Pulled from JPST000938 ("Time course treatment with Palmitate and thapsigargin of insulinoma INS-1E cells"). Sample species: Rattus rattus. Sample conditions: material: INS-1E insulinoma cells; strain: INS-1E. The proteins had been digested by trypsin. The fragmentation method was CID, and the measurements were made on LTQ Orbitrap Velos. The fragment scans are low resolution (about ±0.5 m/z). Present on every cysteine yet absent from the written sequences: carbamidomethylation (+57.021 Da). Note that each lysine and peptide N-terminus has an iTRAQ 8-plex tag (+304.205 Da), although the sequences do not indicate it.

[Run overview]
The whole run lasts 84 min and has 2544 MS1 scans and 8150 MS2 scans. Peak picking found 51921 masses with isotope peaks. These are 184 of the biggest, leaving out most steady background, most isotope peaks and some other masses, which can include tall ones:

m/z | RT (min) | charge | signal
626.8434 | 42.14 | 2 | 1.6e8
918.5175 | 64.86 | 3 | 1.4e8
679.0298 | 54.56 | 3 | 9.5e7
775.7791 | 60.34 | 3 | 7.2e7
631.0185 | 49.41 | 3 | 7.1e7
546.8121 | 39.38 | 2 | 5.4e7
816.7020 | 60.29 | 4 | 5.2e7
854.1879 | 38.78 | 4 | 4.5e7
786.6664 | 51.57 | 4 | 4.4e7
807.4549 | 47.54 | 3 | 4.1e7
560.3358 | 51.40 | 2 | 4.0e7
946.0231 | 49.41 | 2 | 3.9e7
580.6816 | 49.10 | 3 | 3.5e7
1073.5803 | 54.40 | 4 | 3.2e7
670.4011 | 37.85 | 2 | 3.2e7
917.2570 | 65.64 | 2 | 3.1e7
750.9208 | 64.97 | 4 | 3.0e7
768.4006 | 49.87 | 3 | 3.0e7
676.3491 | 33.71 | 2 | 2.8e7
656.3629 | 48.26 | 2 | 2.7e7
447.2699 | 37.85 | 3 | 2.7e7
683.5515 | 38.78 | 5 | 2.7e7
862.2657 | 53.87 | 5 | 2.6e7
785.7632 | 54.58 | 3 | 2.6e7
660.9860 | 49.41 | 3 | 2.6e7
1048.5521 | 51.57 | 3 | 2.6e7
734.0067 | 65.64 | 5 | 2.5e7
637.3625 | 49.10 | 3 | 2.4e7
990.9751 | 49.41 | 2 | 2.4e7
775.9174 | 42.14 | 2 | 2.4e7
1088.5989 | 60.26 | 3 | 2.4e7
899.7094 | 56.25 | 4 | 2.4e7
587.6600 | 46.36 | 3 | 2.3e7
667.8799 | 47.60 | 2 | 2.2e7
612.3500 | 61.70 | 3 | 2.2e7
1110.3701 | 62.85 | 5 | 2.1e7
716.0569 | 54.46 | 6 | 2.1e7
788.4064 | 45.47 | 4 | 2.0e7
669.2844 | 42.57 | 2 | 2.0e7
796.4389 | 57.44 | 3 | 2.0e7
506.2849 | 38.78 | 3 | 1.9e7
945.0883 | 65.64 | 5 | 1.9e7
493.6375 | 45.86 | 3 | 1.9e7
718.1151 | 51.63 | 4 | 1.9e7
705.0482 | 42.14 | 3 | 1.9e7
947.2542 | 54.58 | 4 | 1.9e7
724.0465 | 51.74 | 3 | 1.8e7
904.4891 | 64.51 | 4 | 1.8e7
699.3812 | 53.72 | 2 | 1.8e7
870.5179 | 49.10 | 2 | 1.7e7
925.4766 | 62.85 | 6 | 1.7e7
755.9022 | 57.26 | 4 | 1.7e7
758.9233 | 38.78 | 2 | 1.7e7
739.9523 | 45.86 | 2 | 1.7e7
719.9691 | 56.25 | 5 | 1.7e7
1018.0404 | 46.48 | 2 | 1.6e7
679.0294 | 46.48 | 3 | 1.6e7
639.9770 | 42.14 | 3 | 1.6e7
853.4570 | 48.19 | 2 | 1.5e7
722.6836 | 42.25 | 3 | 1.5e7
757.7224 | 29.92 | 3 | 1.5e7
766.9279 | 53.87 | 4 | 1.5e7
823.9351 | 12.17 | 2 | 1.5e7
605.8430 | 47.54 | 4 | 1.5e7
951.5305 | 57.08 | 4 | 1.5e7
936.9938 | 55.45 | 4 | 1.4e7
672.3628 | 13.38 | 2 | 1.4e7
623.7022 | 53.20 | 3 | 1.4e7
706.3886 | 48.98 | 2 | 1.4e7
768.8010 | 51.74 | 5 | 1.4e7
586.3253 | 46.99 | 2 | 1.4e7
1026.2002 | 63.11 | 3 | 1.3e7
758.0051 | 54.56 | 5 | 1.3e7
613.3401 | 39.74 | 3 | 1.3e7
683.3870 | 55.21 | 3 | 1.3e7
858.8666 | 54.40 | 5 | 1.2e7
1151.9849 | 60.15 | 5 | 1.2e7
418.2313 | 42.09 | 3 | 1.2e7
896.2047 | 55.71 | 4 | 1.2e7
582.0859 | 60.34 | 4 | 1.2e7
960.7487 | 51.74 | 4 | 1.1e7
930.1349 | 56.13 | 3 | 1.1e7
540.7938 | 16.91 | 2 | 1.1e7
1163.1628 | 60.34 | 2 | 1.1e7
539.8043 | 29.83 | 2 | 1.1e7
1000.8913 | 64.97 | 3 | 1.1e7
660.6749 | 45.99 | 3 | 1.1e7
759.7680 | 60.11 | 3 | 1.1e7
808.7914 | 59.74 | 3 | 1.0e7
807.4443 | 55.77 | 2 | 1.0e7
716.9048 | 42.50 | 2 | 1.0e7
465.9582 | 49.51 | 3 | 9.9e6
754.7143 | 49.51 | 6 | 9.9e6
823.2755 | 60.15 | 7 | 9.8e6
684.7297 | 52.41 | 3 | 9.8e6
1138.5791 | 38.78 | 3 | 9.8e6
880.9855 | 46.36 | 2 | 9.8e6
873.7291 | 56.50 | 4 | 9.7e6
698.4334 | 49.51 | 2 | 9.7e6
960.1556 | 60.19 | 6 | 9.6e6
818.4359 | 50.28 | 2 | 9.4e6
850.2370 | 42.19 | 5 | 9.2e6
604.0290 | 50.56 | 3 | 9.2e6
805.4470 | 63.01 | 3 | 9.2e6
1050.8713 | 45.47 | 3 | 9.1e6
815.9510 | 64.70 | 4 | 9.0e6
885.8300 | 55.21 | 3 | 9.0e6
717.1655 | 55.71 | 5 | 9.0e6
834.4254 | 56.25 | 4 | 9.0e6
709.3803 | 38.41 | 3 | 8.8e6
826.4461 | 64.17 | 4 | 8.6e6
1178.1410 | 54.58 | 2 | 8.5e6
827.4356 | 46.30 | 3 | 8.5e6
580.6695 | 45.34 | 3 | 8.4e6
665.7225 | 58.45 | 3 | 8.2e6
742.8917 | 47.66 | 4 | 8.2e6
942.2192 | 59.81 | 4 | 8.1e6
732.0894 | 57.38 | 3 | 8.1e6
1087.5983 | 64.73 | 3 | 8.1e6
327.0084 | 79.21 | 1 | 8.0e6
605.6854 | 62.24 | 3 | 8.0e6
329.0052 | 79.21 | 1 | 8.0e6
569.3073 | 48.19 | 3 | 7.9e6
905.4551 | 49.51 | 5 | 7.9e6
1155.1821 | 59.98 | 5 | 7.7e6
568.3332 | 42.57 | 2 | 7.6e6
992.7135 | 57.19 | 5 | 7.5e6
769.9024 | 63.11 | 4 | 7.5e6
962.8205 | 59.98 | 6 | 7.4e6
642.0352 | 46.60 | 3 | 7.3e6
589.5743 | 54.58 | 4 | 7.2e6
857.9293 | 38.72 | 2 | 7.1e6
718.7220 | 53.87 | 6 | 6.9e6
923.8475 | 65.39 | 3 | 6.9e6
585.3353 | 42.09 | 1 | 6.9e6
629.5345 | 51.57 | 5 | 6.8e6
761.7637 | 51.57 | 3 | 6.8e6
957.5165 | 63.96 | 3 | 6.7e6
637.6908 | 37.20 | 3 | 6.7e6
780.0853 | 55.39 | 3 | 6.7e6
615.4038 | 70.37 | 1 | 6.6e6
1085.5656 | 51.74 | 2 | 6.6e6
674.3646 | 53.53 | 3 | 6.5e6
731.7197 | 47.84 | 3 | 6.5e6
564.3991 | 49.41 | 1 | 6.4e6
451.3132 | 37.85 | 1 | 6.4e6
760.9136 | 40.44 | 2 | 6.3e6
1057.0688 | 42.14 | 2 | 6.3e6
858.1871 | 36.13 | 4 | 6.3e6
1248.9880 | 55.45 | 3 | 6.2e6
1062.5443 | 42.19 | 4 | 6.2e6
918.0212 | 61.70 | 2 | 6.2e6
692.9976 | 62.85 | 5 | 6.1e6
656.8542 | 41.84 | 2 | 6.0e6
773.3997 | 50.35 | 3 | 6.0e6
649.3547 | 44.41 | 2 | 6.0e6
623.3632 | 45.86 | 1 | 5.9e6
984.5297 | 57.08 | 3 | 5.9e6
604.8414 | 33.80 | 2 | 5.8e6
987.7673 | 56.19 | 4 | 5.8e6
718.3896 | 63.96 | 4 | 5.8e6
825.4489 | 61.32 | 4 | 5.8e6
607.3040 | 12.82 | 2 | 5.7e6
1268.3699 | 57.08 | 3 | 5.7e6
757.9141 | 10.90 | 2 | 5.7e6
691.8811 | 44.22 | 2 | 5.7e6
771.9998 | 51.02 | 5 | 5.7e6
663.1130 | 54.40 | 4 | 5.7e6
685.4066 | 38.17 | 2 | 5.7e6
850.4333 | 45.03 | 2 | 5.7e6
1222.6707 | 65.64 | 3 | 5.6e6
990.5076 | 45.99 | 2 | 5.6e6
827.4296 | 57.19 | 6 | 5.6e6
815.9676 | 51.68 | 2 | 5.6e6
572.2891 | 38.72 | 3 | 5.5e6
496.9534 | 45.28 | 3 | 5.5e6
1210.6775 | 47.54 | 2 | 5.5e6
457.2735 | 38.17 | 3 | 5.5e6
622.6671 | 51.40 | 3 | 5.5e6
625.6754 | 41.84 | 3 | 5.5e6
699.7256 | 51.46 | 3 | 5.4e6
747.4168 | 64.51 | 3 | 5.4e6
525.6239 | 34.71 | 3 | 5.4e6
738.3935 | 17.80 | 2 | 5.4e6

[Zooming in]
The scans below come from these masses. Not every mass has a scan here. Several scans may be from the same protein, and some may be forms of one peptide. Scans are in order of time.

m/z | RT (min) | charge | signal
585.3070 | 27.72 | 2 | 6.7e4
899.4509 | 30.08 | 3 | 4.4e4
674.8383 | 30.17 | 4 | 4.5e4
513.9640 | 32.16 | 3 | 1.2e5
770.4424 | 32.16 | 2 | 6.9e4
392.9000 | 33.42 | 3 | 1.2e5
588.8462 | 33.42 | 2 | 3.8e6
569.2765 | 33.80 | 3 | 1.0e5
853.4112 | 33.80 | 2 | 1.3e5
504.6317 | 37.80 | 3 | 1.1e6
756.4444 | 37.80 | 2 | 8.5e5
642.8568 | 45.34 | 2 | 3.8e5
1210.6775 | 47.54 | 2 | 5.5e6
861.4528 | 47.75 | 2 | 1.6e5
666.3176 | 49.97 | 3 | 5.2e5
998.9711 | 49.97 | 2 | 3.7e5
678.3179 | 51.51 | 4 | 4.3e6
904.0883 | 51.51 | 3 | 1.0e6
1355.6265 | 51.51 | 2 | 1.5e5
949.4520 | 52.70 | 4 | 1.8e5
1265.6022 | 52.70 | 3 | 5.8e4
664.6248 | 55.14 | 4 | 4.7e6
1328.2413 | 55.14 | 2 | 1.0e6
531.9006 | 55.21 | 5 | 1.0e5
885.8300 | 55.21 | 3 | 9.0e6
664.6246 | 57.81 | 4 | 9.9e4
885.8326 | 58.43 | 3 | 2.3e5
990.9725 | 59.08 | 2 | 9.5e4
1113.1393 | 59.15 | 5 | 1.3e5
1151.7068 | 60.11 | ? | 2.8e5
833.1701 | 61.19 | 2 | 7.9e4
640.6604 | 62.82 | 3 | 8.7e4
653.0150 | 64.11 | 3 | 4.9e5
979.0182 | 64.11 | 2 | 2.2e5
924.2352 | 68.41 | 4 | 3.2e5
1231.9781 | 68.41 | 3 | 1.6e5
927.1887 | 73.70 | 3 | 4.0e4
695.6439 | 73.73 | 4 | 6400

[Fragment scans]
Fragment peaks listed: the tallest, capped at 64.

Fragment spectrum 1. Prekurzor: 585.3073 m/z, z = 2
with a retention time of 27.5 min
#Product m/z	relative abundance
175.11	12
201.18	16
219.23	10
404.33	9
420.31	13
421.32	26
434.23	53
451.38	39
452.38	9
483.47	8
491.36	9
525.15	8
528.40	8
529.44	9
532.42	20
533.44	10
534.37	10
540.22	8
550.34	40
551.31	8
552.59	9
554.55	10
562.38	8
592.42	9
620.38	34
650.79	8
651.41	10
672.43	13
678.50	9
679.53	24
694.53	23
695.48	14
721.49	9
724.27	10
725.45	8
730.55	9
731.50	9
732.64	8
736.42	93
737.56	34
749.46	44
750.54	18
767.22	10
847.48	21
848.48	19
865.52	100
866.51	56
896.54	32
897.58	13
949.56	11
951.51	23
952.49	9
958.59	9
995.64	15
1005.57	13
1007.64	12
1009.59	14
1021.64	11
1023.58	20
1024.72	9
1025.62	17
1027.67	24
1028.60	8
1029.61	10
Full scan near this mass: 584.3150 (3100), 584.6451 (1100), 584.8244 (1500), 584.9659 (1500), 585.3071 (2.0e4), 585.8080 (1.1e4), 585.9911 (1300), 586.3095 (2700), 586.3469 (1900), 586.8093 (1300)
Top hit: EGEEFVR
Conf.: very high, 99%
Protein: NRDE-2, necessary for RNA interference, domain containing (Nrde2, D3ZDR9, Rattus norvegicus)
Fragment annotation: 175.11: y1, 421.32: y3, 550.34: y4, 679.53: y5, 736.42: y6, 434.23: b1, 491.36: b2, 620.38: b3, 749.46: b4, 896.54: b5, 995.64: b6, 404.33: y3-NH3, 731.50: b4-H2O, 592.42: a3, 551.31: y4 isotope, 737.56: y6 isotope, 750.54: b4 isotope, 897.58: b5 isotope

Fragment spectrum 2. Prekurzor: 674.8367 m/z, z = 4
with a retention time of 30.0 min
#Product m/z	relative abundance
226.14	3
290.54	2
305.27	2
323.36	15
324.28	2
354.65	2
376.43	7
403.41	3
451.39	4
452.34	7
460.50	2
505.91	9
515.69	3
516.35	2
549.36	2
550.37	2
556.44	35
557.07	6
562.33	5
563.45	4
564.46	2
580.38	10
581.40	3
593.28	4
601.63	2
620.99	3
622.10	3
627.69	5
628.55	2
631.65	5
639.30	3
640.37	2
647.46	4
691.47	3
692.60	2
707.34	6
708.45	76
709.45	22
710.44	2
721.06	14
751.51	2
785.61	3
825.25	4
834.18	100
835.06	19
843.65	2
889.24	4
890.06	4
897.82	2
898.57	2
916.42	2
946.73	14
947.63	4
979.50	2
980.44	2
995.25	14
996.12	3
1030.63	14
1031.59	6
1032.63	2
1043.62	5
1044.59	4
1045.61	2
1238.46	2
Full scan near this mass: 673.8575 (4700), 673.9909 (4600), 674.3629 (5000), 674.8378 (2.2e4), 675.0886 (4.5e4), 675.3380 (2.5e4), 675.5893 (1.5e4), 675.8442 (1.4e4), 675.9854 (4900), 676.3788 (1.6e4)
Top hit: FQQPPQPEGEEDGSDGSRK
Conf.: very high, 99%
Protein: tRNA (cytosine(34)-C(5))-methyltransferase (Nsun2, D4A3S8, Rattus norvegicus)
Fragment annotation: 451.39: y1, 751.51: y4, 376.43: y4²⁺, 505.91: y7²⁺, 721.06: y11²⁺, 785.61: y12²⁺, 834.18: y13²⁺, 556.44: y13³⁺, 946.73: y15²⁺, 995.25: y16²⁺, 452.34: b1, 580.38: b2, 708.45: b3, 1030.63: b6, 562.33: b2-H2O, 691.47: b3-NH3, 581.40: b2 isotope, 709.45: b3 isotope, 1031.59: b6 isotope

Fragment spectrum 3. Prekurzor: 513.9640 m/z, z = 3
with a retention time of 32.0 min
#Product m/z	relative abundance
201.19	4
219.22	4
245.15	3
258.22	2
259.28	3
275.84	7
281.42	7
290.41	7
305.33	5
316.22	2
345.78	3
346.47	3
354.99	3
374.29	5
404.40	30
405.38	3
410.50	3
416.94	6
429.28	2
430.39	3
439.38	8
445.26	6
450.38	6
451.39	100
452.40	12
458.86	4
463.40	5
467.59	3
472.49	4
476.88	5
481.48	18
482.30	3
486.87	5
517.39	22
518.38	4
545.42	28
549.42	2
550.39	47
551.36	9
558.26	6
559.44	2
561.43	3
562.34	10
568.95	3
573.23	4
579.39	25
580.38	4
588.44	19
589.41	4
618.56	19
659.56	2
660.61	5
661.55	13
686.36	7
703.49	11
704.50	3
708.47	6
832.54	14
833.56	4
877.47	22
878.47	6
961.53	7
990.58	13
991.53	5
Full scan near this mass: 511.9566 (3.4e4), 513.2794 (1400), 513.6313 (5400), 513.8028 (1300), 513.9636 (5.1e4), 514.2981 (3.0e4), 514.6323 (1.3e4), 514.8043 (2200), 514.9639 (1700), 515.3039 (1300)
Top hit: VIADEEQK
Conf.: very high, 99%
Protein: Tripartite motif-containing protein 44 (Trim44, Q6QA27, Rattus norvegicus)
Fragment annotation: 451.39: y1, 579.39: y2, 708.47: y3, 476.88: y5²⁺, 568.95: y7²⁺, 404.40: b1, 517.39: b2, 588.44: b3, 703.49: b4, 832.54: b5, 961.53: b6, 481.48: b6²⁺, 545.42: b7²⁺, 561.43: y2-H2O, 562.34: y2-NH3, 405.38: b1 isotope, 452.40: y1 isotope, 518.38: b2 isotope, 580.38: y2 isotope, 589.41: b3 isotope, 704.50: b4 isotope, 833.56: b5 isotope

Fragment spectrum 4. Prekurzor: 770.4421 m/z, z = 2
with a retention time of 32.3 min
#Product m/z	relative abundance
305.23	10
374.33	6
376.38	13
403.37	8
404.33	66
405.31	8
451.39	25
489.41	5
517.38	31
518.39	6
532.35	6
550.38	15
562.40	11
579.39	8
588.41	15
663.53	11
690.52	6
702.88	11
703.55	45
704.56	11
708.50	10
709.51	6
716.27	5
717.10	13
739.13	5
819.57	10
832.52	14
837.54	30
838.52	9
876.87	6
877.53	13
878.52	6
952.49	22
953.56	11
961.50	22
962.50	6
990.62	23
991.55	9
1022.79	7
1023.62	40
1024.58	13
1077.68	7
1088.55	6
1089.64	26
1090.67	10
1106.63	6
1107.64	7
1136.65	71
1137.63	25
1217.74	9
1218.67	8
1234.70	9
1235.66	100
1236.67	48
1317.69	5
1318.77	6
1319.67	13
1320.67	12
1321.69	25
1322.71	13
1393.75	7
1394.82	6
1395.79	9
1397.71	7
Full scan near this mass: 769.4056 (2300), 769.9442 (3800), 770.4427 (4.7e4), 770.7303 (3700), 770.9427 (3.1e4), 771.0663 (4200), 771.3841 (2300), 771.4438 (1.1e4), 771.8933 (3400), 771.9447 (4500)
The same neutral mass as scan 3, in a different charge state and at about the same time. Shared peaks include that scan's b2, b3, b4, b5, b6, y1, y2 and y3.
Top hit: VIADEEQK
Conf.: very high, 99%
Protein: Tripartite motif-containing protein 44 (Trim44, Q6QA27, Rattus norvegicus)
Fragment annotation: 451.39: y1, 579.39: y2, 708.50: y3, 837.54: y4, 952.49: y5, 1023.62: y6, 1136.65: y7, 404.33: b1, 517.38: b2, 588.41: b3, 703.55: b4, 832.52: b5, 961.50: b6, 1089.64: b7, 562.40: y2-NH3, 690.52: y3-H2O, 819.57: y4-H2O, 376.38: a1, 489.41: a2, 405.31: b1 isotope, 518.39: b2 isotope, 704.56: b4 isotope, 709.51: y3 isotope, 838.52: y4 isotope, 953.56: y5 isotope, 962.50: b6 isotope, 1024.58: y6 isotope, 1090.67: b7 isotope, 1137.63: y7 isotope

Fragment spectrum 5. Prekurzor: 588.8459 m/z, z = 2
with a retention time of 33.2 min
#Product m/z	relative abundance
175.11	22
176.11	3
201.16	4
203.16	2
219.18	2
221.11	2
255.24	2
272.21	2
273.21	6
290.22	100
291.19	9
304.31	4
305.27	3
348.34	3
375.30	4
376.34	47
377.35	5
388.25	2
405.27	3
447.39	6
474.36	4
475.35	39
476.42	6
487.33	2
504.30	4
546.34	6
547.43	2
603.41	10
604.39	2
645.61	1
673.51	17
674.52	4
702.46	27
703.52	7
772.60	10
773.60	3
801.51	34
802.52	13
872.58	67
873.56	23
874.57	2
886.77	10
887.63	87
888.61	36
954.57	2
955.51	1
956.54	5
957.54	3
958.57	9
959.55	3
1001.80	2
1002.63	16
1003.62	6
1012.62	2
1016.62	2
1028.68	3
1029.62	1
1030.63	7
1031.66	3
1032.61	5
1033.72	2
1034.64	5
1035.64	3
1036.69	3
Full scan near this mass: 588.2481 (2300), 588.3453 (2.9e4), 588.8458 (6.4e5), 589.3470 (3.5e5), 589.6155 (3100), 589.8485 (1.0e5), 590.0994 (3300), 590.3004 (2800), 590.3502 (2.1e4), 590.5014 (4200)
Top hit: AVVVVDDR
Conf.: very high, 99%
Protein: Paraspeckle component 1 (Pspc1, Q4KLH4, Rattus norvegicus)
Fragment annotation: 175.11: y1, 290.22: y2, 405.27: y3, 504.30: y4, 603.41: y5, 702.46: y6, 801.51: y7, 376.34: b1, 475.35: b2, 673.51: b4, 772.60: b5, 887.63: b6, 1002.63: b7, 272.21: y2-H2O, 273.21: y2-NH3, 388.25: y3-NH3, 487.33: y4-NH3, 348.34: a1, 447.39: a2, 377.35: b1 isotope, 476.42: b2 isotope, 604.39: y5 isotope, 674.52: b4 isotope, 703.52: y6 isotope, 773.60: b5 isotope, 802.52: y7 isotope, 888.61: b6 isotope, 1003.62: b7 isotope

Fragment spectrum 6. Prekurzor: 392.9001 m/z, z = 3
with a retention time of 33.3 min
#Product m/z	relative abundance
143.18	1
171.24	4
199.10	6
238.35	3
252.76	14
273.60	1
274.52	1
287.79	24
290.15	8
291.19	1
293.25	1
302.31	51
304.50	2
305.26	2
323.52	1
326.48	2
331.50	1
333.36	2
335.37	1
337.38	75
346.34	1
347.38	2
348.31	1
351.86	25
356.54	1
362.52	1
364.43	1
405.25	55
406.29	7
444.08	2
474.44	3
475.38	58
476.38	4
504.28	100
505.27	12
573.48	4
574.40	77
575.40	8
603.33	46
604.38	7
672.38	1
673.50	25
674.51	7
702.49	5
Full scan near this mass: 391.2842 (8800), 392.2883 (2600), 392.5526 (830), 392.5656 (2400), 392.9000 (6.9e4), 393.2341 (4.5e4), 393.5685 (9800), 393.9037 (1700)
The same neutral mass as scan 5, at another charge and at about the same time. The peaks in common include scan 5's b2, b4, y2, y3, y4, y5 and y6.
Top hit: AVVVVDDR
Conf.: very high, 99%
Protein: Paraspeckle component 1 (Pspc1, Q4KLH4, Rattus norvegicus)
Fragment annotation: 290.15: y2, 405.25: y3, 504.28: y4, 252.76: y4²⁺, 603.33: y5, 302.31: y5²⁺, 702.49: y6, 351.86: y6²⁺, 475.38: b2, 574.40: b3, 287.79: b3²⁺, 673.50: b4, 337.38: b4²⁺, 406.29: y3 isotope, 476.38: b2 isotope, 505.27: y4 isotope, 575.40: b3 isotope, 604.38: y5 isotope, 674.51: b4 isotope

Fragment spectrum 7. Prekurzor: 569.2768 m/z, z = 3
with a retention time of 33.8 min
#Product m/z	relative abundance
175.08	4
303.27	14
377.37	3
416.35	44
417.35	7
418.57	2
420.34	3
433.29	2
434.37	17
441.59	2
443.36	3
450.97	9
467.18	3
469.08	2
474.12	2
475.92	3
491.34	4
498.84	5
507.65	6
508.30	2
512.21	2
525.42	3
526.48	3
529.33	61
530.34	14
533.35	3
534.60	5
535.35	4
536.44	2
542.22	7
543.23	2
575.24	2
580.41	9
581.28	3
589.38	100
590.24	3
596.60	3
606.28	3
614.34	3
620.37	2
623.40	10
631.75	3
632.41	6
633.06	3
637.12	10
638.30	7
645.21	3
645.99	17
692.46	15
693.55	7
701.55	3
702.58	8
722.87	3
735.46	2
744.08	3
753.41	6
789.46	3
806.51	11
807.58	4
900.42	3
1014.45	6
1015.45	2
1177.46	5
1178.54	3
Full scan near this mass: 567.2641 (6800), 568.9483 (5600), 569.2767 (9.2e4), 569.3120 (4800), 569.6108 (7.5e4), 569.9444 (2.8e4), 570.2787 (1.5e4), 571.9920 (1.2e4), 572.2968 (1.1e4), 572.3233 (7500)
Top hit: EGM[Oxidation]DM[Oxidation]NYIIQR
Conf.: very high, 99%
Protein: SAP30 binding protein (Sap30bp, F7FPJ9, Rattus norvegicus)
Fragment annotation: 175.08: y1, 303.27: y2, 416.35: y3, 529.33: y4, 692.46: y5, 806.51: y6, 434.37: b1, 491.34: b2, 753.41: b4, 900.42: b5, 450.97: b5²⁺, 1014.45: b6, 1177.46: b7, 589.38: b7²⁺, 645.99: b8²⁺, 702.58: b9²⁺, 789.46: y6-NH3, 620.37: b3-H2O, 735.46: b4-H2O, 580.41: b7-H2O²⁺, 637.12: y10²⁺ or b8-H2O²⁺, 417.35: y3 isotope, 530.34: y4 isotope, 693.55: y5 isotope, 807.58: y6 isotope, 1015.45: b6 isotope, 1178.54: b7 isotope

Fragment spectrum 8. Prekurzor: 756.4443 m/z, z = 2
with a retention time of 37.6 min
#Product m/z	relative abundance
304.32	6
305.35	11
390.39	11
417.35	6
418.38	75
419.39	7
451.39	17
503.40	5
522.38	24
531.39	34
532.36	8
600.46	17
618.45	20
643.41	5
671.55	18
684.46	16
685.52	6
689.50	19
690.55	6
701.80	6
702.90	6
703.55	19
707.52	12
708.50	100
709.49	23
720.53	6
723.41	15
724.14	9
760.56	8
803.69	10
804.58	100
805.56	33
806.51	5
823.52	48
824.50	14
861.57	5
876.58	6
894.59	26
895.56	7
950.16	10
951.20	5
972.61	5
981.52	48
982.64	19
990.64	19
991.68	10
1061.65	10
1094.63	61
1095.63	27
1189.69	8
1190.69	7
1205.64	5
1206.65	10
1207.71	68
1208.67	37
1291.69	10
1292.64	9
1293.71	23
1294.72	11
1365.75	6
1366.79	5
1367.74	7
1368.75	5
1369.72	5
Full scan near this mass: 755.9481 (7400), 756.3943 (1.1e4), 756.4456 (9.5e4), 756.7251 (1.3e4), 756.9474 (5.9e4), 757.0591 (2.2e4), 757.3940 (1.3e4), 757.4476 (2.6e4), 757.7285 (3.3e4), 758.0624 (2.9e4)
Top hit: ILSAN[Deamidated]GEAK
Conf.: very high, 99%
Protein: Plasma membrane calcium-transporting ATPase 1 (Atp2b1, P11505, Rattus norvegicus)
Fragment annotation: 451.39: y1, 522.38: y2, 708.50: y4, 823.52: y5, 894.59: y6, 981.52: y7, 1094.63: y8, 418.38: b1, 531.39: b2, 618.45: b3, 689.50: b4, 804.58: b5, 861.57: b6, 990.64: b7, 1061.65: b8, 876.58: y6-H2O, 600.46: b3-H2O, 671.55: b4-H2O, 972.61: b7-H2O, 390.39: a1, 503.40: a2, 419.39: b1 isotope, 532.36: b2 isotope, 709.49: y4 isotope, 805.56: b5 isotope, 824.50: y5 isotope, 895.56: y6 isotope, 982.64: y7 isotope, 991.68: b7 isotope, 1095.63: y8 isotope

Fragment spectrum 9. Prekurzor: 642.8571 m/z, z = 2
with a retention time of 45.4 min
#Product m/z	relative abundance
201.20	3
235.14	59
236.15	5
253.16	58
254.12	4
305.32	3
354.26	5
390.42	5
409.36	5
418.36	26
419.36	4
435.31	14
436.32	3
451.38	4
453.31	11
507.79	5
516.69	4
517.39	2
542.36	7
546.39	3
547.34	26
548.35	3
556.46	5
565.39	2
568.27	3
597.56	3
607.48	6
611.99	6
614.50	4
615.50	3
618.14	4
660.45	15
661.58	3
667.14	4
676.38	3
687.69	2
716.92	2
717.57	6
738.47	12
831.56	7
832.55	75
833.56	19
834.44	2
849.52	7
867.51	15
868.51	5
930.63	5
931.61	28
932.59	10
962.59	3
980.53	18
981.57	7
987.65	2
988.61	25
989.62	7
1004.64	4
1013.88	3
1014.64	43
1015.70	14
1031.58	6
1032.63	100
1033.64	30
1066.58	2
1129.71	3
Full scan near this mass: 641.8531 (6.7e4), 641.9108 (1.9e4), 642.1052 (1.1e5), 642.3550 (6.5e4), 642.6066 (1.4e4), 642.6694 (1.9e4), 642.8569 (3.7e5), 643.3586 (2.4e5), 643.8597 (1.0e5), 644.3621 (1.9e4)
Top hit: IELGDVTPH
Conf.: very high, 99%
Protein: N-alpha-acetyltransferase 50 (Naa50, A0A8I5ZQ10, Rattus norvegicus)
Fragment annotation: 253.16: y2, 354.26: y3, 453.31: y4, 568.27: y5, 738.47: y7, 867.51: y8, 418.36: b1, 547.34: b2, 660.45: b3, 717.57: b4, 832.55: b5, 931.61: b6, 1032.63: b7, 1129.71: b8, 235.14: y2-H2O, 435.31: y4-H2O, 849.52: y8-H2O, 1014.64: b7-H2O, 390.42: a1, 1004.64: a7, 419.36: b1 isotope, 436.32: y4-H2O isotope, 548.35: b2 isotope, 661.58: b3 isotope, 833.56: b5 isotope, 868.51: y8 isotope, 932.59: b6 isotope, 1015.70: b7-H2O isotope, 1033.64: b7 isotope

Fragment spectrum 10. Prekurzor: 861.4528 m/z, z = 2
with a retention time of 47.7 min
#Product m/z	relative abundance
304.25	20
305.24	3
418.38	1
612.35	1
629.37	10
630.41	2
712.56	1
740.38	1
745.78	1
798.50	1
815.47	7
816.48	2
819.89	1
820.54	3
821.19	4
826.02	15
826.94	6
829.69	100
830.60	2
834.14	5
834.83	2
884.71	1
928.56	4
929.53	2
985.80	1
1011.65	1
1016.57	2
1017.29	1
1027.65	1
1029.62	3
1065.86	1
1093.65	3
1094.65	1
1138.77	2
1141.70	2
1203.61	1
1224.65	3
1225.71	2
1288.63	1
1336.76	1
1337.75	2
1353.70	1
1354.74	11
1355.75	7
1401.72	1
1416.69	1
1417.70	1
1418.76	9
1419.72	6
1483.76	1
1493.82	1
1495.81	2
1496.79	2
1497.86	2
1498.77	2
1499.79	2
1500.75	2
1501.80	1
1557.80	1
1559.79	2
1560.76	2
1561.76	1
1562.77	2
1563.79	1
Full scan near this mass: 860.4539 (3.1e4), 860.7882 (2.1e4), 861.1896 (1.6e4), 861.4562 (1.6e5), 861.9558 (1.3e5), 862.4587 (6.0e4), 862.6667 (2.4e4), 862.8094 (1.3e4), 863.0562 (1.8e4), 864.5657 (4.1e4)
Top hit: IM[Dioxidation]NVIGEPIDER
Conf.: high, 90%
Protein: ATP synthase F(1) complex catalytic subunit beta, mitochondrial (Atp5f1b, P10719, Rattus norvegicus)
Fragment annotation: 304.25: y2, 629.37: y5, 815.47: y7, 928.56: y8, 1093.65: b7, 1418.76: b10, 630.41: y5 isotope, 816.48: y7 isotope, 929.53: y8 isotope, 1094.65: b7 isotope, 1419.72: b10 isotope

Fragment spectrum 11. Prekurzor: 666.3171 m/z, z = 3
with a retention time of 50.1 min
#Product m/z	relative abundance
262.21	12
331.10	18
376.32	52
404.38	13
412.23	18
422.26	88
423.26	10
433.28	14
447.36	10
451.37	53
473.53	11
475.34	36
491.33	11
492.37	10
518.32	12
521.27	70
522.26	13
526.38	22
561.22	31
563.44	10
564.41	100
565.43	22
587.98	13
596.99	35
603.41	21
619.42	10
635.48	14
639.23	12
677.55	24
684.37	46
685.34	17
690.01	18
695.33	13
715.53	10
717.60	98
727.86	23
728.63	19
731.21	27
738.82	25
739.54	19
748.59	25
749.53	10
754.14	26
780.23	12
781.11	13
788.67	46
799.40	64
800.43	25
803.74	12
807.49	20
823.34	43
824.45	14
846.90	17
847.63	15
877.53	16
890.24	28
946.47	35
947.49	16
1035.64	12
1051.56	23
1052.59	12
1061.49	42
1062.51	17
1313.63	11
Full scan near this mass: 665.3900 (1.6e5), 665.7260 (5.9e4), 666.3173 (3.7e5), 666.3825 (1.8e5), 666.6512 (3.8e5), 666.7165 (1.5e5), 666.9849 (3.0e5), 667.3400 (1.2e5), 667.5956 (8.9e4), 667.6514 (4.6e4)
Top hit: AVQGM[Dioxidation]LDFDYVCSR
Conf.: high, 90%
Protein: ATP-citrate synthase (Acly, P16638, Rattus norvegicus)
Fragment annotation: 262.21: y2, 422.26: y3, 521.27: y4, 684.37: y5, 799.40: y6, 946.47: y7, 1061.49: y8, 587.98: y9²⁺, 376.32: b1, 475.34: b2, 603.41: b3, 823.34: b5, 1051.56: b7, 526.38: b7²⁺, 1313.63: b9, 738.82: b10²⁺, 788.67: b11²⁺, 447.36: a2, 423.26: y3 isotope, 522.26: y4 isotope, 685.34: y5 isotope, 800.43: y6 isotope, 824.45: b5 isotope, 947.49: y7 isotope, 1052.59: b7 isotope, 1062.51: y8 isotope

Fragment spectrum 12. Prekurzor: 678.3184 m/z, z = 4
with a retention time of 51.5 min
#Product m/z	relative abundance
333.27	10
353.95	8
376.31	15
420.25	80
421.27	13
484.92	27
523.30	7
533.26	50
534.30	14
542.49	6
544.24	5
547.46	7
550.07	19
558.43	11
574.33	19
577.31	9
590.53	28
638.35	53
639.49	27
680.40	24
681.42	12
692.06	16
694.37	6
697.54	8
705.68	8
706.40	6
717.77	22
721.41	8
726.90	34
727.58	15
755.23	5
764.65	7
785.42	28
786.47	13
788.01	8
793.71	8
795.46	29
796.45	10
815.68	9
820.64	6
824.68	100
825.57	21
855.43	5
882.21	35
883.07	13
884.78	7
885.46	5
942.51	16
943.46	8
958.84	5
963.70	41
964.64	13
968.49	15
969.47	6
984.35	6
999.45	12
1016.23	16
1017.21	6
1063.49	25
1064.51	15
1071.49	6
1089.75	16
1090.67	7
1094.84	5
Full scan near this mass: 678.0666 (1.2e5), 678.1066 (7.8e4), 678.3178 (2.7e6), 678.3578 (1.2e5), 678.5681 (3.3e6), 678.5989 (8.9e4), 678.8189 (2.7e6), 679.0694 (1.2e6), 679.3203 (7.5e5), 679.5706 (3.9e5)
Top hit: AM[Oxidation]DFYDPARHDEFDFISGTR
Conf.: very high, 99%
Protein: 3'-phosphoadenosine 5'-phosphosulfate synthase 2 (Papss2, F7FL77, Rattus norvegicus)
Fragment annotation: 333.27: y3, 420.25: y4, 533.26: y5, 680.40: y6, 795.46: y7, 942.51: y8, 1071.49: y9, 824.68: y14²⁺, 882.21: y15²⁺, 963.70: y16²⁺, 376.31: b1, 523.30: b2, 638.35: b3, 785.42: b4, 1063.49: b6, 694.37: b9²⁺, 820.64: b11²⁺, 1016.23: b14²⁺, 1089.75: b15²⁺, 726.90: b15³⁺, 421.27: y4 isotope, 534.30: y5 isotope, 639.49: b3 isotope, 681.42: y6 isotope, 786.47: b4 isotope, 796.45: y7 isotope, 943.46: y8 isotope, 1064.51: b6 isotope

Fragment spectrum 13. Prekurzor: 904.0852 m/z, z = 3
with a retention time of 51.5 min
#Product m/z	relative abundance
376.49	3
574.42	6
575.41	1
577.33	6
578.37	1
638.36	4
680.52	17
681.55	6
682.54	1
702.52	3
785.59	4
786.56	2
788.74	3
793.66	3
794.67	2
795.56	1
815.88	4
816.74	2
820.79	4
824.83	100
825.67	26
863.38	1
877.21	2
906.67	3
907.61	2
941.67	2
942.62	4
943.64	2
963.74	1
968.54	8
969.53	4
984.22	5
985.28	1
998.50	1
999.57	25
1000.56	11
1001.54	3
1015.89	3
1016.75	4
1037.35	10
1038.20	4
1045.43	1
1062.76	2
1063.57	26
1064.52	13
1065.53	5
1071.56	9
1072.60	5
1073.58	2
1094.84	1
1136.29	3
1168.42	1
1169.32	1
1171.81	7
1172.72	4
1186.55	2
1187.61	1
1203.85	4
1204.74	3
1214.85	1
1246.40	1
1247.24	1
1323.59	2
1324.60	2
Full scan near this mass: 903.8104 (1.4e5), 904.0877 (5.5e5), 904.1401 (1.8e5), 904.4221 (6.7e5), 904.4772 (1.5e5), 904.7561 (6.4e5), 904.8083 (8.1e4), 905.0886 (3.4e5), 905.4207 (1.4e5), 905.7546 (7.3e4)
Same neutral mass as scan 12, at another charge and at about the same time. The peaks in common include that scan's b3, b4, b6, y6, y8, y9 and y14²⁺.
Top hit: AM[Oxidation]DFYDPARHDEFDFISGTR
Conf.: very high, 99%
Protein: 3'-phosphoadenosine 5'-phosphosulfate synthase 2 (Papss2, F7FL77, Rattus norvegicus)
Fragment annotation: 680.52: y6, 942.62: y8, 1071.56: y9, 1186.55: y10, 1323.59: y11, 824.83: y14²⁺, 1037.35: y17²⁺, 638.36: b3, 785.59: b4, 1063.57: b6, 681.55: y6 isotope, 786.56: b4 isotope, 943.64: y8 isotope, 1064.52: b6 isotope, 1072.60: y9 isotope, 1187.61: y10 isotope, 1324.60: y11 isotope

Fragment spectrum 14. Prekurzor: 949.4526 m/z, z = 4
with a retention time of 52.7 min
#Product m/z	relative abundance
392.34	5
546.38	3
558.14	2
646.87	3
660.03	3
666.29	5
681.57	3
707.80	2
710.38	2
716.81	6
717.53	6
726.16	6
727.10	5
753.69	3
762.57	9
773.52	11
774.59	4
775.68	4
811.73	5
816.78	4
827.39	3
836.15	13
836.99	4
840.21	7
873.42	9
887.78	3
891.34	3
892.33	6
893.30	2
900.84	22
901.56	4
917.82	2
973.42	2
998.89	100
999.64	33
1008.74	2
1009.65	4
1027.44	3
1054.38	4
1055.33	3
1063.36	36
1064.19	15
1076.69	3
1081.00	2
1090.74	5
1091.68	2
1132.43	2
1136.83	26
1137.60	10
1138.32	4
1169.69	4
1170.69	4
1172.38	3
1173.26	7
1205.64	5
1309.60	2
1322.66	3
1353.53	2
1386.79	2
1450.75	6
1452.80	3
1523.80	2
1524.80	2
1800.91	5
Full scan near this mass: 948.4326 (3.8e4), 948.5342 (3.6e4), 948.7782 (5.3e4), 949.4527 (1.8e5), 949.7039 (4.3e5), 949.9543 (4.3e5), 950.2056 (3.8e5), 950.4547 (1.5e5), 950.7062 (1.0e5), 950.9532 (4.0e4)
Top hit: SGPGGISTESDCAFEPDYAVPALPVSEGM[Oxidation]QHIR
Conf.: very high, 99%
Protein: RCG34470 (rCG_34470, A6HJY5, Rattus norvegicus)
Fragment annotation: 973.42: y8, 1169.69: y10, 1450.75: y13, 998.89: y18²⁺, 1063.36: y19²⁺, 1136.83: y20²⁺, 1172.38: y21²⁺, 1309.60: y23²⁺, 873.42: y23³⁺, 392.34: b1, 546.38: b3, 773.52: b6, 1090.74: b9, 1452.80: b12, 1523.80: b13, 762.57: b13²⁺, 836.15: b14²⁺, 900.84: b15²⁺, 1173.26: b20²⁺, 774.59: b6 isotope, 1091.68: b9 isotope, 1524.80: b13 isotope

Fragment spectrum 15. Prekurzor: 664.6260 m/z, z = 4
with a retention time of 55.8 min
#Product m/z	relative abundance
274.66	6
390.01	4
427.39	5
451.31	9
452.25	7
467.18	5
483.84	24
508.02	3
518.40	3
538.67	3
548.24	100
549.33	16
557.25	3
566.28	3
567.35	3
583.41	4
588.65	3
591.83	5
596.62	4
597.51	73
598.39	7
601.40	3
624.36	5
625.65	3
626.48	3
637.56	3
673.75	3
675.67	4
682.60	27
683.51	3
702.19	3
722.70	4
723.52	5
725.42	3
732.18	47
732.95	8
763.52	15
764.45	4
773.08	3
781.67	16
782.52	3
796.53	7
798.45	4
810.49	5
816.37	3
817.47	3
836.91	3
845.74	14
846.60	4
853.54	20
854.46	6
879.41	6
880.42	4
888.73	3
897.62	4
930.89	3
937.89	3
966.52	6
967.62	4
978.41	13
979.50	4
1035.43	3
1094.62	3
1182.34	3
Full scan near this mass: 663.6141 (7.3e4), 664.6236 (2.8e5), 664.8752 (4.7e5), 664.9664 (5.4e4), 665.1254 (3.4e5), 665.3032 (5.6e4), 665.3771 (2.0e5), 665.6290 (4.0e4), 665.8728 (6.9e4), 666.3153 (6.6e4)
Top hit: FTATAGIQVVGDDLTVTNPK
Conf.: very high, 99%
Protein: Alpha-enolase (Eno1, P04764, Rattus norvegicus)
Fragment annotation: 451.31: y1, 548.24: y2, 763.52: y4, 682.60: y10²⁺, 732.18: y11²⁺, 781.67: y12²⁺, 845.74: y13²⁺, 624.36: b3, 725.42: b4, 796.53: b5, 853.54: b6, 966.52: b7, 483.84: b7²⁺, 1094.62: b8, 597.51: b9²⁺, 897.62: b15²⁺, 549.33: y2 isotope, 764.45: y4 isotope, 854.46: b6 isotope, 967.62: b7 isotope

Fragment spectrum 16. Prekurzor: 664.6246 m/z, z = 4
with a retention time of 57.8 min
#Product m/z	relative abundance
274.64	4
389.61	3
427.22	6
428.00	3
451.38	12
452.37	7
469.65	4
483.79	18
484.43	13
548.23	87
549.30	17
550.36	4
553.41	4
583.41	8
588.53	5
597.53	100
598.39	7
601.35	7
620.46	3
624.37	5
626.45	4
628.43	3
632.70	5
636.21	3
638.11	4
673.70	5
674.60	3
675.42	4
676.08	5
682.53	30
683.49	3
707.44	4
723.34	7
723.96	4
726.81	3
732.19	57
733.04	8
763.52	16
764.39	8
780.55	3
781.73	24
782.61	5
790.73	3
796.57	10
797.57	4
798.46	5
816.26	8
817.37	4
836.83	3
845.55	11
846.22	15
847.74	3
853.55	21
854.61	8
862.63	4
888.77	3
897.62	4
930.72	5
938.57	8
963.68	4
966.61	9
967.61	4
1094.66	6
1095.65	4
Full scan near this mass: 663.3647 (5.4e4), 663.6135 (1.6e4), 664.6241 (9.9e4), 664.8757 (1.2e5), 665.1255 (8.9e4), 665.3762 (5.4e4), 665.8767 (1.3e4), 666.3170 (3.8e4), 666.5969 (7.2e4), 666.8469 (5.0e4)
Same precursor as scan 15, but 2 min later. Recurring here: that scan's b8, b9²⁺, b15²⁺, y1, y2, y4, y10²⁺ and y11²⁺.
Top hit: FTATAGIQVVGDDLTVTNPK
Conf.: very high, 99%
Protein: Alpha-enolase (Eno1, P04764, Rattus norvegicus)
Fragment annotation: 451.38: y1, 548.23: y2, 763.52: y4, 862.63: y5, 963.68: y6, 682.53: y10²⁺, 732.19: y11²⁺, 930.72: y15²⁺, 553.41: b2, 624.37: b3, 796.57: b5, 853.55: b6, 966.61: b7, 483.79: b7²⁺, 1094.66: b8, 597.53: b9²⁺, 675.42: b11²⁺, 897.62: b15²⁺, 707.44: b4-H2O, 781.73: y12²⁺ or b13-H2O²⁺, 845.55: y13²⁺ or y5-NH3, 549.30: y2 isotope, 764.39: y4 isotope, 797.57: b5 isotope, 854.61: b6 isotope, 967.61: b7 isotope, 1095.65: b8 isotope

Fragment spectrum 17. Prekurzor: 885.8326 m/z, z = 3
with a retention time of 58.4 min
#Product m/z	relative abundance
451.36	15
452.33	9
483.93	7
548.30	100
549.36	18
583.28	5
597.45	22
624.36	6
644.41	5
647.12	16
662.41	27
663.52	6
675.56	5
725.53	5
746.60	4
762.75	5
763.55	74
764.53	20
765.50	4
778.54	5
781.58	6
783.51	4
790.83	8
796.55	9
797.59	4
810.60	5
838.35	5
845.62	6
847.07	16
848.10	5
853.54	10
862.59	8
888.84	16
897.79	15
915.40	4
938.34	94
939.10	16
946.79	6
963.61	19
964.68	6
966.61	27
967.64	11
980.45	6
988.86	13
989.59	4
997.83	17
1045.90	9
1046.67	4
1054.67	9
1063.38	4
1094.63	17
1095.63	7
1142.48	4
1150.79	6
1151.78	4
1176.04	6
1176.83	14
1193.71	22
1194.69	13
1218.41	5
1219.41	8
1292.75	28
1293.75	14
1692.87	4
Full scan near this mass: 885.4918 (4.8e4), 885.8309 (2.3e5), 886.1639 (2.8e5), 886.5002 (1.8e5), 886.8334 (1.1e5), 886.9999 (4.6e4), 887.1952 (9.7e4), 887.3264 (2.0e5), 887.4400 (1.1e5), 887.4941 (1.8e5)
Same neutral mass as scan 15, in a different charge state, but 3 min later. Recurring here: scan 15's b6, b7, b8, b9²⁺, b15²⁺, y1, y2 and y4.
Top hit: FTATAGIQVVGDDLTVTNPK
Conf.: very high, 99%
Protein: Alpha-enolase (Eno1, P04764, Rattus norvegicus)
Fragment annotation: 451.36: y1, 548.30: y2, 662.41: y3, 763.55: y4, 862.59: y5, 963.61: y6, 624.36: b3, 725.53: b4, 796.55: b5, 853.54: b6, 966.61: b7, 1094.63: b8, 1193.71: b9, 597.45: b9²⁺, 1292.75: b10, 647.12: b10²⁺, 675.56: b11²⁺, 1692.87: b14, 847.07: b14²⁺, 897.79: b15²⁺, 997.83: b17²⁺, 1054.67: b18²⁺, 644.41: y3-H2O, 778.54: b5-H2O, 938.34: b16-H2O²⁺, 988.86: b17-H2O²⁺, 549.36: y2 isotope, 663.52: y3 isotope, 764.53: y4 isotope, 797.59: b5 isotope, 964.68: y6 isotope, 967.64: b7 isotope, 1095.63: b8 isotope, 1194.69: b9 isotope, 1293.75: b10 isotope

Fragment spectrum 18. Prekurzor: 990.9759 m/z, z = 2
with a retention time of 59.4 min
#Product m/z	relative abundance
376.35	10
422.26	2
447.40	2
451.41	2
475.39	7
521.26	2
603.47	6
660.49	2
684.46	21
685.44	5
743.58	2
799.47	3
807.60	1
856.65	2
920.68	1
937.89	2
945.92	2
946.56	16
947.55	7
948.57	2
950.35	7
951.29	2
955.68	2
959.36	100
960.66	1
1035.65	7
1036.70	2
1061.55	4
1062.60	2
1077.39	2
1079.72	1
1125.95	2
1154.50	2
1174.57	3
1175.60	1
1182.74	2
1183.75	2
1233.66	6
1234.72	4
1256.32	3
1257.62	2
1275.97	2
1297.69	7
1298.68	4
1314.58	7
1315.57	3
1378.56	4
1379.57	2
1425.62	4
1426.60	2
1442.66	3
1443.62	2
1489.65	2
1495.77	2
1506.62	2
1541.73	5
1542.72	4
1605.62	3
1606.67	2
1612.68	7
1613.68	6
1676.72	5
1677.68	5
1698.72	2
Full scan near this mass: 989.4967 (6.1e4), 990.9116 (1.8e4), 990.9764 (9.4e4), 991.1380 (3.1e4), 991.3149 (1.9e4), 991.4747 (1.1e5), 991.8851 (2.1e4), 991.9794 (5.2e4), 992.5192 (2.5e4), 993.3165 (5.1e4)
Against scan 11, this peptide measures about 15.99 Da lighter. The peaks in common include scan 11's b1, b2, b3, y3, y5, y6, y7 and y8. Moved by the same mass: scan 11's b7 to 1035.65, b9 to 1297.69.
Top hit: AVQGM[Oxidation]LDFDYVCSR
Conf.: very high, 99%
Protein: ATP-citrate synthase (Acly, P16638, Rattus norvegicus)
Fragment annotation: 422.26: y3, 684.46: y5, 799.47: y6, 946.56: y7, 1061.55: y8, 1174.57: y9, 1378.56: y11, 1506.62: y12, 376.35: b1, 475.39: b2, 603.47: b3, 660.49: b4, 1035.65: b7, 1182.74: b8, 1297.69: b9, 1489.65: y12-NH3, 447.40: a2, 685.44: y5 isotope, 947.55: y7 isotope, 1036.70: b7 isotope, 1062.60: y8 isotope, 1175.60: y9 isotope, 1183.75: b8 isotope, 1298.68: b9 isotope, 1379.57: y11 isotope

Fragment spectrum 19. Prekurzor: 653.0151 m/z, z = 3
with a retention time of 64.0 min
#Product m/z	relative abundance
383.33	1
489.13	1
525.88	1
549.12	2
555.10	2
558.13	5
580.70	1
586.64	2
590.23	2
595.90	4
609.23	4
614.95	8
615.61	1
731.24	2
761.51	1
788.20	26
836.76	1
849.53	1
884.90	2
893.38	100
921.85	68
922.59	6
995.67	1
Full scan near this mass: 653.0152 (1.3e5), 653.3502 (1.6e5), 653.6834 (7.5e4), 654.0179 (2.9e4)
Top hit: EDVLSFIQSHNPLGP
Conf.: very high, 99%
Protein: Cap-specific mRNA (nucleoside-2'-O-)-methyltransferase 1 (Cmtr1, Q5U2Z5, Rattus norvegicus)
Fragment annotation: 849.53: y8, 761.51: b4, 788.20: b11²⁺, 893.38: b13²⁺, 921.85: b14²⁺

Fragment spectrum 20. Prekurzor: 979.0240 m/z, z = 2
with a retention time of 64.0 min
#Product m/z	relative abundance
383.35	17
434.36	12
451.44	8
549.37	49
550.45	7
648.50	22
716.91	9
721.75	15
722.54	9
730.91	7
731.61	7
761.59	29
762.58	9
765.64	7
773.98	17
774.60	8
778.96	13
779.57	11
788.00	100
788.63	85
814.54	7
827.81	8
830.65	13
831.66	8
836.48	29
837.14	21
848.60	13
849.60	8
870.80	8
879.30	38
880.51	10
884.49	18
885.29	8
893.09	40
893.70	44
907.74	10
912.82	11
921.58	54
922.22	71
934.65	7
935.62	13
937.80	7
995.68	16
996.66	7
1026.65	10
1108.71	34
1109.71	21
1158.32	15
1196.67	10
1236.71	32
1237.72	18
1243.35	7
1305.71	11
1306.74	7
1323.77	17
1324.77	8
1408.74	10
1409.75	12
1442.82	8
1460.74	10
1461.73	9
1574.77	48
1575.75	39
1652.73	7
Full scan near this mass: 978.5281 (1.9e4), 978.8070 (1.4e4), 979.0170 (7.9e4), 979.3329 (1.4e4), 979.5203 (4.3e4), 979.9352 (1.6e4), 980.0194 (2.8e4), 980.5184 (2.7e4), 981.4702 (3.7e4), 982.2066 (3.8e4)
Same neutral mass as scan 19, in a different charge state and at about the same time. Shared peaks include scan 19's b4, b11²⁺, b13²⁺ and b14²⁺.
Top hit: EDVLSFIQSHNPLGP
Conf.: high, 90%
Protein: Cap-specific mRNA (nucleoside-2'-O-)-methyltransferase 1 (Cmtr1, Q5U2Z5, Rattus norvegicus)
Fragment annotation: 383.35: y4, 1109.71: y10, 1196.67: y11, 1408.74: y13, 434.36: b1, 549.37: b2, 648.50: b3, 761.59: b4, 848.60: b5, 995.68: b6, 1108.71: b7, 1236.71: b8, 1323.77: b9, 1460.74: b10, 730.91: b10²⁺, 788.00: b11²⁺, 893.09: b13²⁺, 921.58: b14²⁺, 830.65: b5-H2O, 1305.71: b9-H2O, 1442.82: b10-H2O, 550.45: b2 isotope, 762.58: b4 isotope, 831.66: b5-H2O isotope, 996.66: b6 isotope, 1237.72: b8 isotope, 1324.77: b9 isotope, 1461.73: b10 isotope

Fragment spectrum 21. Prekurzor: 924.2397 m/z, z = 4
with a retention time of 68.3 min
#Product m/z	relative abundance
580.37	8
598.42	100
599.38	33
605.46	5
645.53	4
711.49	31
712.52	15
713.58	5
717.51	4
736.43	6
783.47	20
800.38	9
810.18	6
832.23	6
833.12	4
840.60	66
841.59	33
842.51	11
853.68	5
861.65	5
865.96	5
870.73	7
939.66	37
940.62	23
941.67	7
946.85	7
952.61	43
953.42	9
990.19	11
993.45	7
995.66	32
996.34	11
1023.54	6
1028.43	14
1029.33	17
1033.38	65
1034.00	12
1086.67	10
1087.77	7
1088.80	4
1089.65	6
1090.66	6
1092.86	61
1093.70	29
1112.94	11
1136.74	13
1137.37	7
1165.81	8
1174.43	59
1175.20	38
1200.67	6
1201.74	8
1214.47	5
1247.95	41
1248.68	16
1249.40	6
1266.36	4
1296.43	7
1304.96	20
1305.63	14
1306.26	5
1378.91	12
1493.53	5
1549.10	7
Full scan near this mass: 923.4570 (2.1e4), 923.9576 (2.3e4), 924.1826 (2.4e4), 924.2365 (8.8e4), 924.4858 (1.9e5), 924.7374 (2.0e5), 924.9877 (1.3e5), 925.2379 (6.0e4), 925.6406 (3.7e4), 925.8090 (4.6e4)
Top hit: FQPALLDLSTVEDHNAQYFNFVELPAAALR
Conf.: high, 90%
Protein: Protein O-linked-mannose beta-1,4-N-acetylglucosaminyltransferase 2 (Pomgnt2, Q5NDF0, Rattus norvegicus)
Fragment annotation: 598.42: y6, 711.49: y7, 840.60: y8, 939.66: y9, 1086.67: y10, 1200.67: y11, 580.37: b2, 861.65: b5, 1089.65: b7, 1028.43: b16²⁺, 1092.86: b17²⁺, 1174.43: b18²⁺, 1247.95: b19²⁺, 1304.96: b20²⁺, 599.38: y6 isotope, 712.52: y7 isotope, 841.59: y8 isotope, 940.62: y9 isotope, 1087.77: y10 isotope, 1090.66: b7 isotope

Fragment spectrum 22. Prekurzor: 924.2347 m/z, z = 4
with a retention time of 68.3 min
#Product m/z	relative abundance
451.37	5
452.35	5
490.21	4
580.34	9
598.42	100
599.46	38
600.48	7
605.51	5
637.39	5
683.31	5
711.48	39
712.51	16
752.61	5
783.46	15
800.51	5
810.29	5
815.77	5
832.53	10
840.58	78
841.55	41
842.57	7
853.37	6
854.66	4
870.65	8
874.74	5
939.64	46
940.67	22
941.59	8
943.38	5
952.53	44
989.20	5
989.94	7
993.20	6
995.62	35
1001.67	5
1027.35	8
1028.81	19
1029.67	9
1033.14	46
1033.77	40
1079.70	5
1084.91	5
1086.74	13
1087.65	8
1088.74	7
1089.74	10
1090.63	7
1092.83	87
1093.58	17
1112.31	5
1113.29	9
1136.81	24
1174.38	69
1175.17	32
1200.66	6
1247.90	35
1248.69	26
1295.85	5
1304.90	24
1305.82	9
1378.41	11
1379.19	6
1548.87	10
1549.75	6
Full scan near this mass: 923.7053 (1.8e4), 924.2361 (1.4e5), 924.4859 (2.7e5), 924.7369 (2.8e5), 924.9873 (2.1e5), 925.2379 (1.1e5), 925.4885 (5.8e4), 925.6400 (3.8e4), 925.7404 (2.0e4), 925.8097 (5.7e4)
The same precursor as scan 21 and at about the same time. Recurring here: scan 21's b19²⁺, b20²⁺, y6, y7, y8, y9, y10 and y11.
Top hit: FQPALLDLSTVEDHNAQYFNFVELPAAALR
Conf.: high, 90%
Protein: Protein O-linked-mannose beta-1,4-N-acetylglucosaminyltransferase 2 (Pomgnt2, Q5NDF0, Rattus norvegicus)
Fragment annotation: 598.42: y6, 711.48: y7, 840.58: y8, 939.64: y9, 1086.74: y10, 1200.66: y11, 452.35: b1, 580.34: b2, 1089.74: b7, 993.20: b15²⁺, 1028.81: b16²⁺, 1092.83: b17²⁺, 1174.38: b18²⁺, 1247.90: b19²⁺, 1304.90: b20²⁺, 1378.41: b21²⁺, 1295.85: b20-H2O²⁺, 1548.87: b24²⁺ or y28-H2O²⁺, 599.46: y6 isotope, 712.51: y7 isotope, 841.55: y8 isotope, 940.67: y9 isotope, 1087.65: y10 isotope, 1090.63: b7 isotope

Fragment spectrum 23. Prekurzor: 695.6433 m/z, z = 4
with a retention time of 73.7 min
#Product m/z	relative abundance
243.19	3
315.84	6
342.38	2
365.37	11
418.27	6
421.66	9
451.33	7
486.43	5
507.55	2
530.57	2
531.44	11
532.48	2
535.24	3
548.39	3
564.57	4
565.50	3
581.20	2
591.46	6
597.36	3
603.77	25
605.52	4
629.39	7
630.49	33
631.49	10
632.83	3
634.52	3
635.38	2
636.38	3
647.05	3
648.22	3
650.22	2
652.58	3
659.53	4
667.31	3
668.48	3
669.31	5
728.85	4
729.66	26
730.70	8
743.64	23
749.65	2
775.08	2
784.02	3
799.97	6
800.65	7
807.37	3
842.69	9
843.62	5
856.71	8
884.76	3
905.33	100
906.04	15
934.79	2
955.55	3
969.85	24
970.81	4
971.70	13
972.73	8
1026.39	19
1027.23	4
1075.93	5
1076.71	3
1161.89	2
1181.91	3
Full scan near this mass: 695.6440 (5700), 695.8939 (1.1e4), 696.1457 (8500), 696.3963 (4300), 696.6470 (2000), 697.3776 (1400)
Top hit: ILVVIEPLLIDEDYYARVEGR
Conf.: very high, 99%
Protein: Splicing factor 3B subunit 1 (Sf3b1, G3V7T6, Rattus norvegicus)
Fragment annotation: 629.39: y10²⁺, 743.64: y12²⁺, 799.97: y13²⁺, 856.71: y14²⁺, 905.33: y15²⁺, 603.77: y15³⁺, 969.85: y16²⁺, 1026.39: y17²⁺, 418.27: b1, 531.44: b2, 630.49: b3, 729.66: b4, 365.37: b4²⁺, 842.69: b5, 971.70: b6, 532.48: b2 isotope, 631.49: b3 isotope, 730.70: b4 isotope, 843.62: b5 isotope, 972.73: b6 isotope

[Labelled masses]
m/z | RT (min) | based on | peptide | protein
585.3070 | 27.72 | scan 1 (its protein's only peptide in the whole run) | EGEEFVR | Nrde2 (rests on one peptide)
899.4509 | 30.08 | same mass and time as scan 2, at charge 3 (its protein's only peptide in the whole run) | FQQPPQPEGEEDGSDGSRK | Nsun2 (rests on one peptide)
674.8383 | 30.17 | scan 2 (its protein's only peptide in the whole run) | FQQPPQPEGEEDGSDGSRK | Nsun2 (rests on one peptide)
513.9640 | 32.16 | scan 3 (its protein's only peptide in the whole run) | VIADEEQK | Trim44 (rests on one peptide)
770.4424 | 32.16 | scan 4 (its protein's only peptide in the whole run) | VIADEEQK | Trim44 (rests on one peptide)
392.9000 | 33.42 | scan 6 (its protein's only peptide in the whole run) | AVVVVDDR | Pspc1 (rests on one peptide)
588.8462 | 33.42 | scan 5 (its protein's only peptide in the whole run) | AVVVVDDR | Pspc1 (rests on one peptide)
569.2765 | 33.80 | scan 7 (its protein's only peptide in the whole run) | EGM[Oxidation]DM[Oxidation]NYIIQR | Sap30bp (rests on one peptide)
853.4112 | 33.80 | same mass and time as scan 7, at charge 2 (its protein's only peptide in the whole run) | EGM[Oxidation]DM[Oxidation]NYIIQR | Sap30bp (rests on one peptide)
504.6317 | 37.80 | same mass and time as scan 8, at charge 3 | ILSAN[Deamidated]GEAK | Atp2b1
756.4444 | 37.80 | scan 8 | ILSAN[Deamidated]GEAK | Atp2b1
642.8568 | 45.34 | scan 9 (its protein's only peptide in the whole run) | IELGDVTPH | Naa50 (rests on one peptide)
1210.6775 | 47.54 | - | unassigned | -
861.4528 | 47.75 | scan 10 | IM[Dioxidation]NVIGEPIDER | Atp5f1b
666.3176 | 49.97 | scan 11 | AVQGM[Dioxidation]LDFDYVCSR | Acly
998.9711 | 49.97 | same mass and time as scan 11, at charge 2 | AVQGM[Dioxidation]LDFDYVCSR | Acly
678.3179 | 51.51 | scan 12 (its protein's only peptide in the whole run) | AM[Oxidation]DFYDPARHDEFDFISGTR | Papss2 (rests on one peptide)
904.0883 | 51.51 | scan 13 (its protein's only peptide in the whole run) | AM[Oxidation]DFYDPARHDEFDFISGTR | Papss2 (rests on one peptide)
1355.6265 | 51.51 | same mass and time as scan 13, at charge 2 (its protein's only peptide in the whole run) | AM[Oxidation]DFYDPARHDEFDFISGTR | Papss2 (rests on one peptide)
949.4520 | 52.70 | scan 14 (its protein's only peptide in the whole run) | SGPGGISTESDCAFEPDYAVPALPVSEGM[Oxidation]QHIR | RCG34470 (A6HJY5) (rests on one peptide)
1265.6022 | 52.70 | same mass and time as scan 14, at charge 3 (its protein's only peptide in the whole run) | SGPGGISTESDCAFEPDYAVPALPVSEGM[Oxidation]QHIR | RCG34470 (A6HJY5) (rests on one peptide)
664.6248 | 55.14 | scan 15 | FTATAGIQVVGDDLTVTNPK | Eno1
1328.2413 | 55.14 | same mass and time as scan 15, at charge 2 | FTATAGIQVVGDDLTVTNPK | Eno1
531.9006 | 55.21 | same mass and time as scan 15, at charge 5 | FTATAGIQVVGDDLTVTNPK | Eno1
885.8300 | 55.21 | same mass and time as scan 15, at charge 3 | FTATAGIQVVGDDLTVTNPK | Eno1
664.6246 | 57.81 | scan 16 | FTATAGIQVVGDDLTVTNPK | Eno1
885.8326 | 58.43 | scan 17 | FTATAGIQVVGDDLTVTNPK | Eno1
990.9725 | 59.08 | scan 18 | AVQGM[Oxidation]LDFDYVCSR | Acly
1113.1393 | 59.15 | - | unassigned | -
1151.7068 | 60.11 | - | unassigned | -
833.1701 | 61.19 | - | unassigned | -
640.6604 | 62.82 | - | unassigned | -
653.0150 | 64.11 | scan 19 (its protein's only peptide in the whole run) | EDVLSFIQSHNPLGP | Cmtr1 (rests on one peptide)
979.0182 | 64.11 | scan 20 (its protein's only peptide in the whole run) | EDVLSFIQSHNPLGP | Cmtr1 (rests on one peptide)
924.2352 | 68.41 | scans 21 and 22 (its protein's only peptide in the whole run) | FQPALLDLSTVEDHNAQYFNFVELPAAALR | Pomgnt2 (rests on one peptide)
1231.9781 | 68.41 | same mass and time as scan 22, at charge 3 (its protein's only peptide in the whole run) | FQPALLDLSTVEDHNAQYFNFVELPAAALR | Pomgnt2 (rests on one peptide)
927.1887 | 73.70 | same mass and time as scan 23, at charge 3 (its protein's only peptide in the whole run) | ILVVIEPLLIDEDYYARVEGR | Sf3b1 (rests on one peptide)
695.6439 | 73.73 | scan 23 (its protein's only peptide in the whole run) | ILVVIEPLLIDEDYYARVEGR | Sf3b1 (rests on one peptide)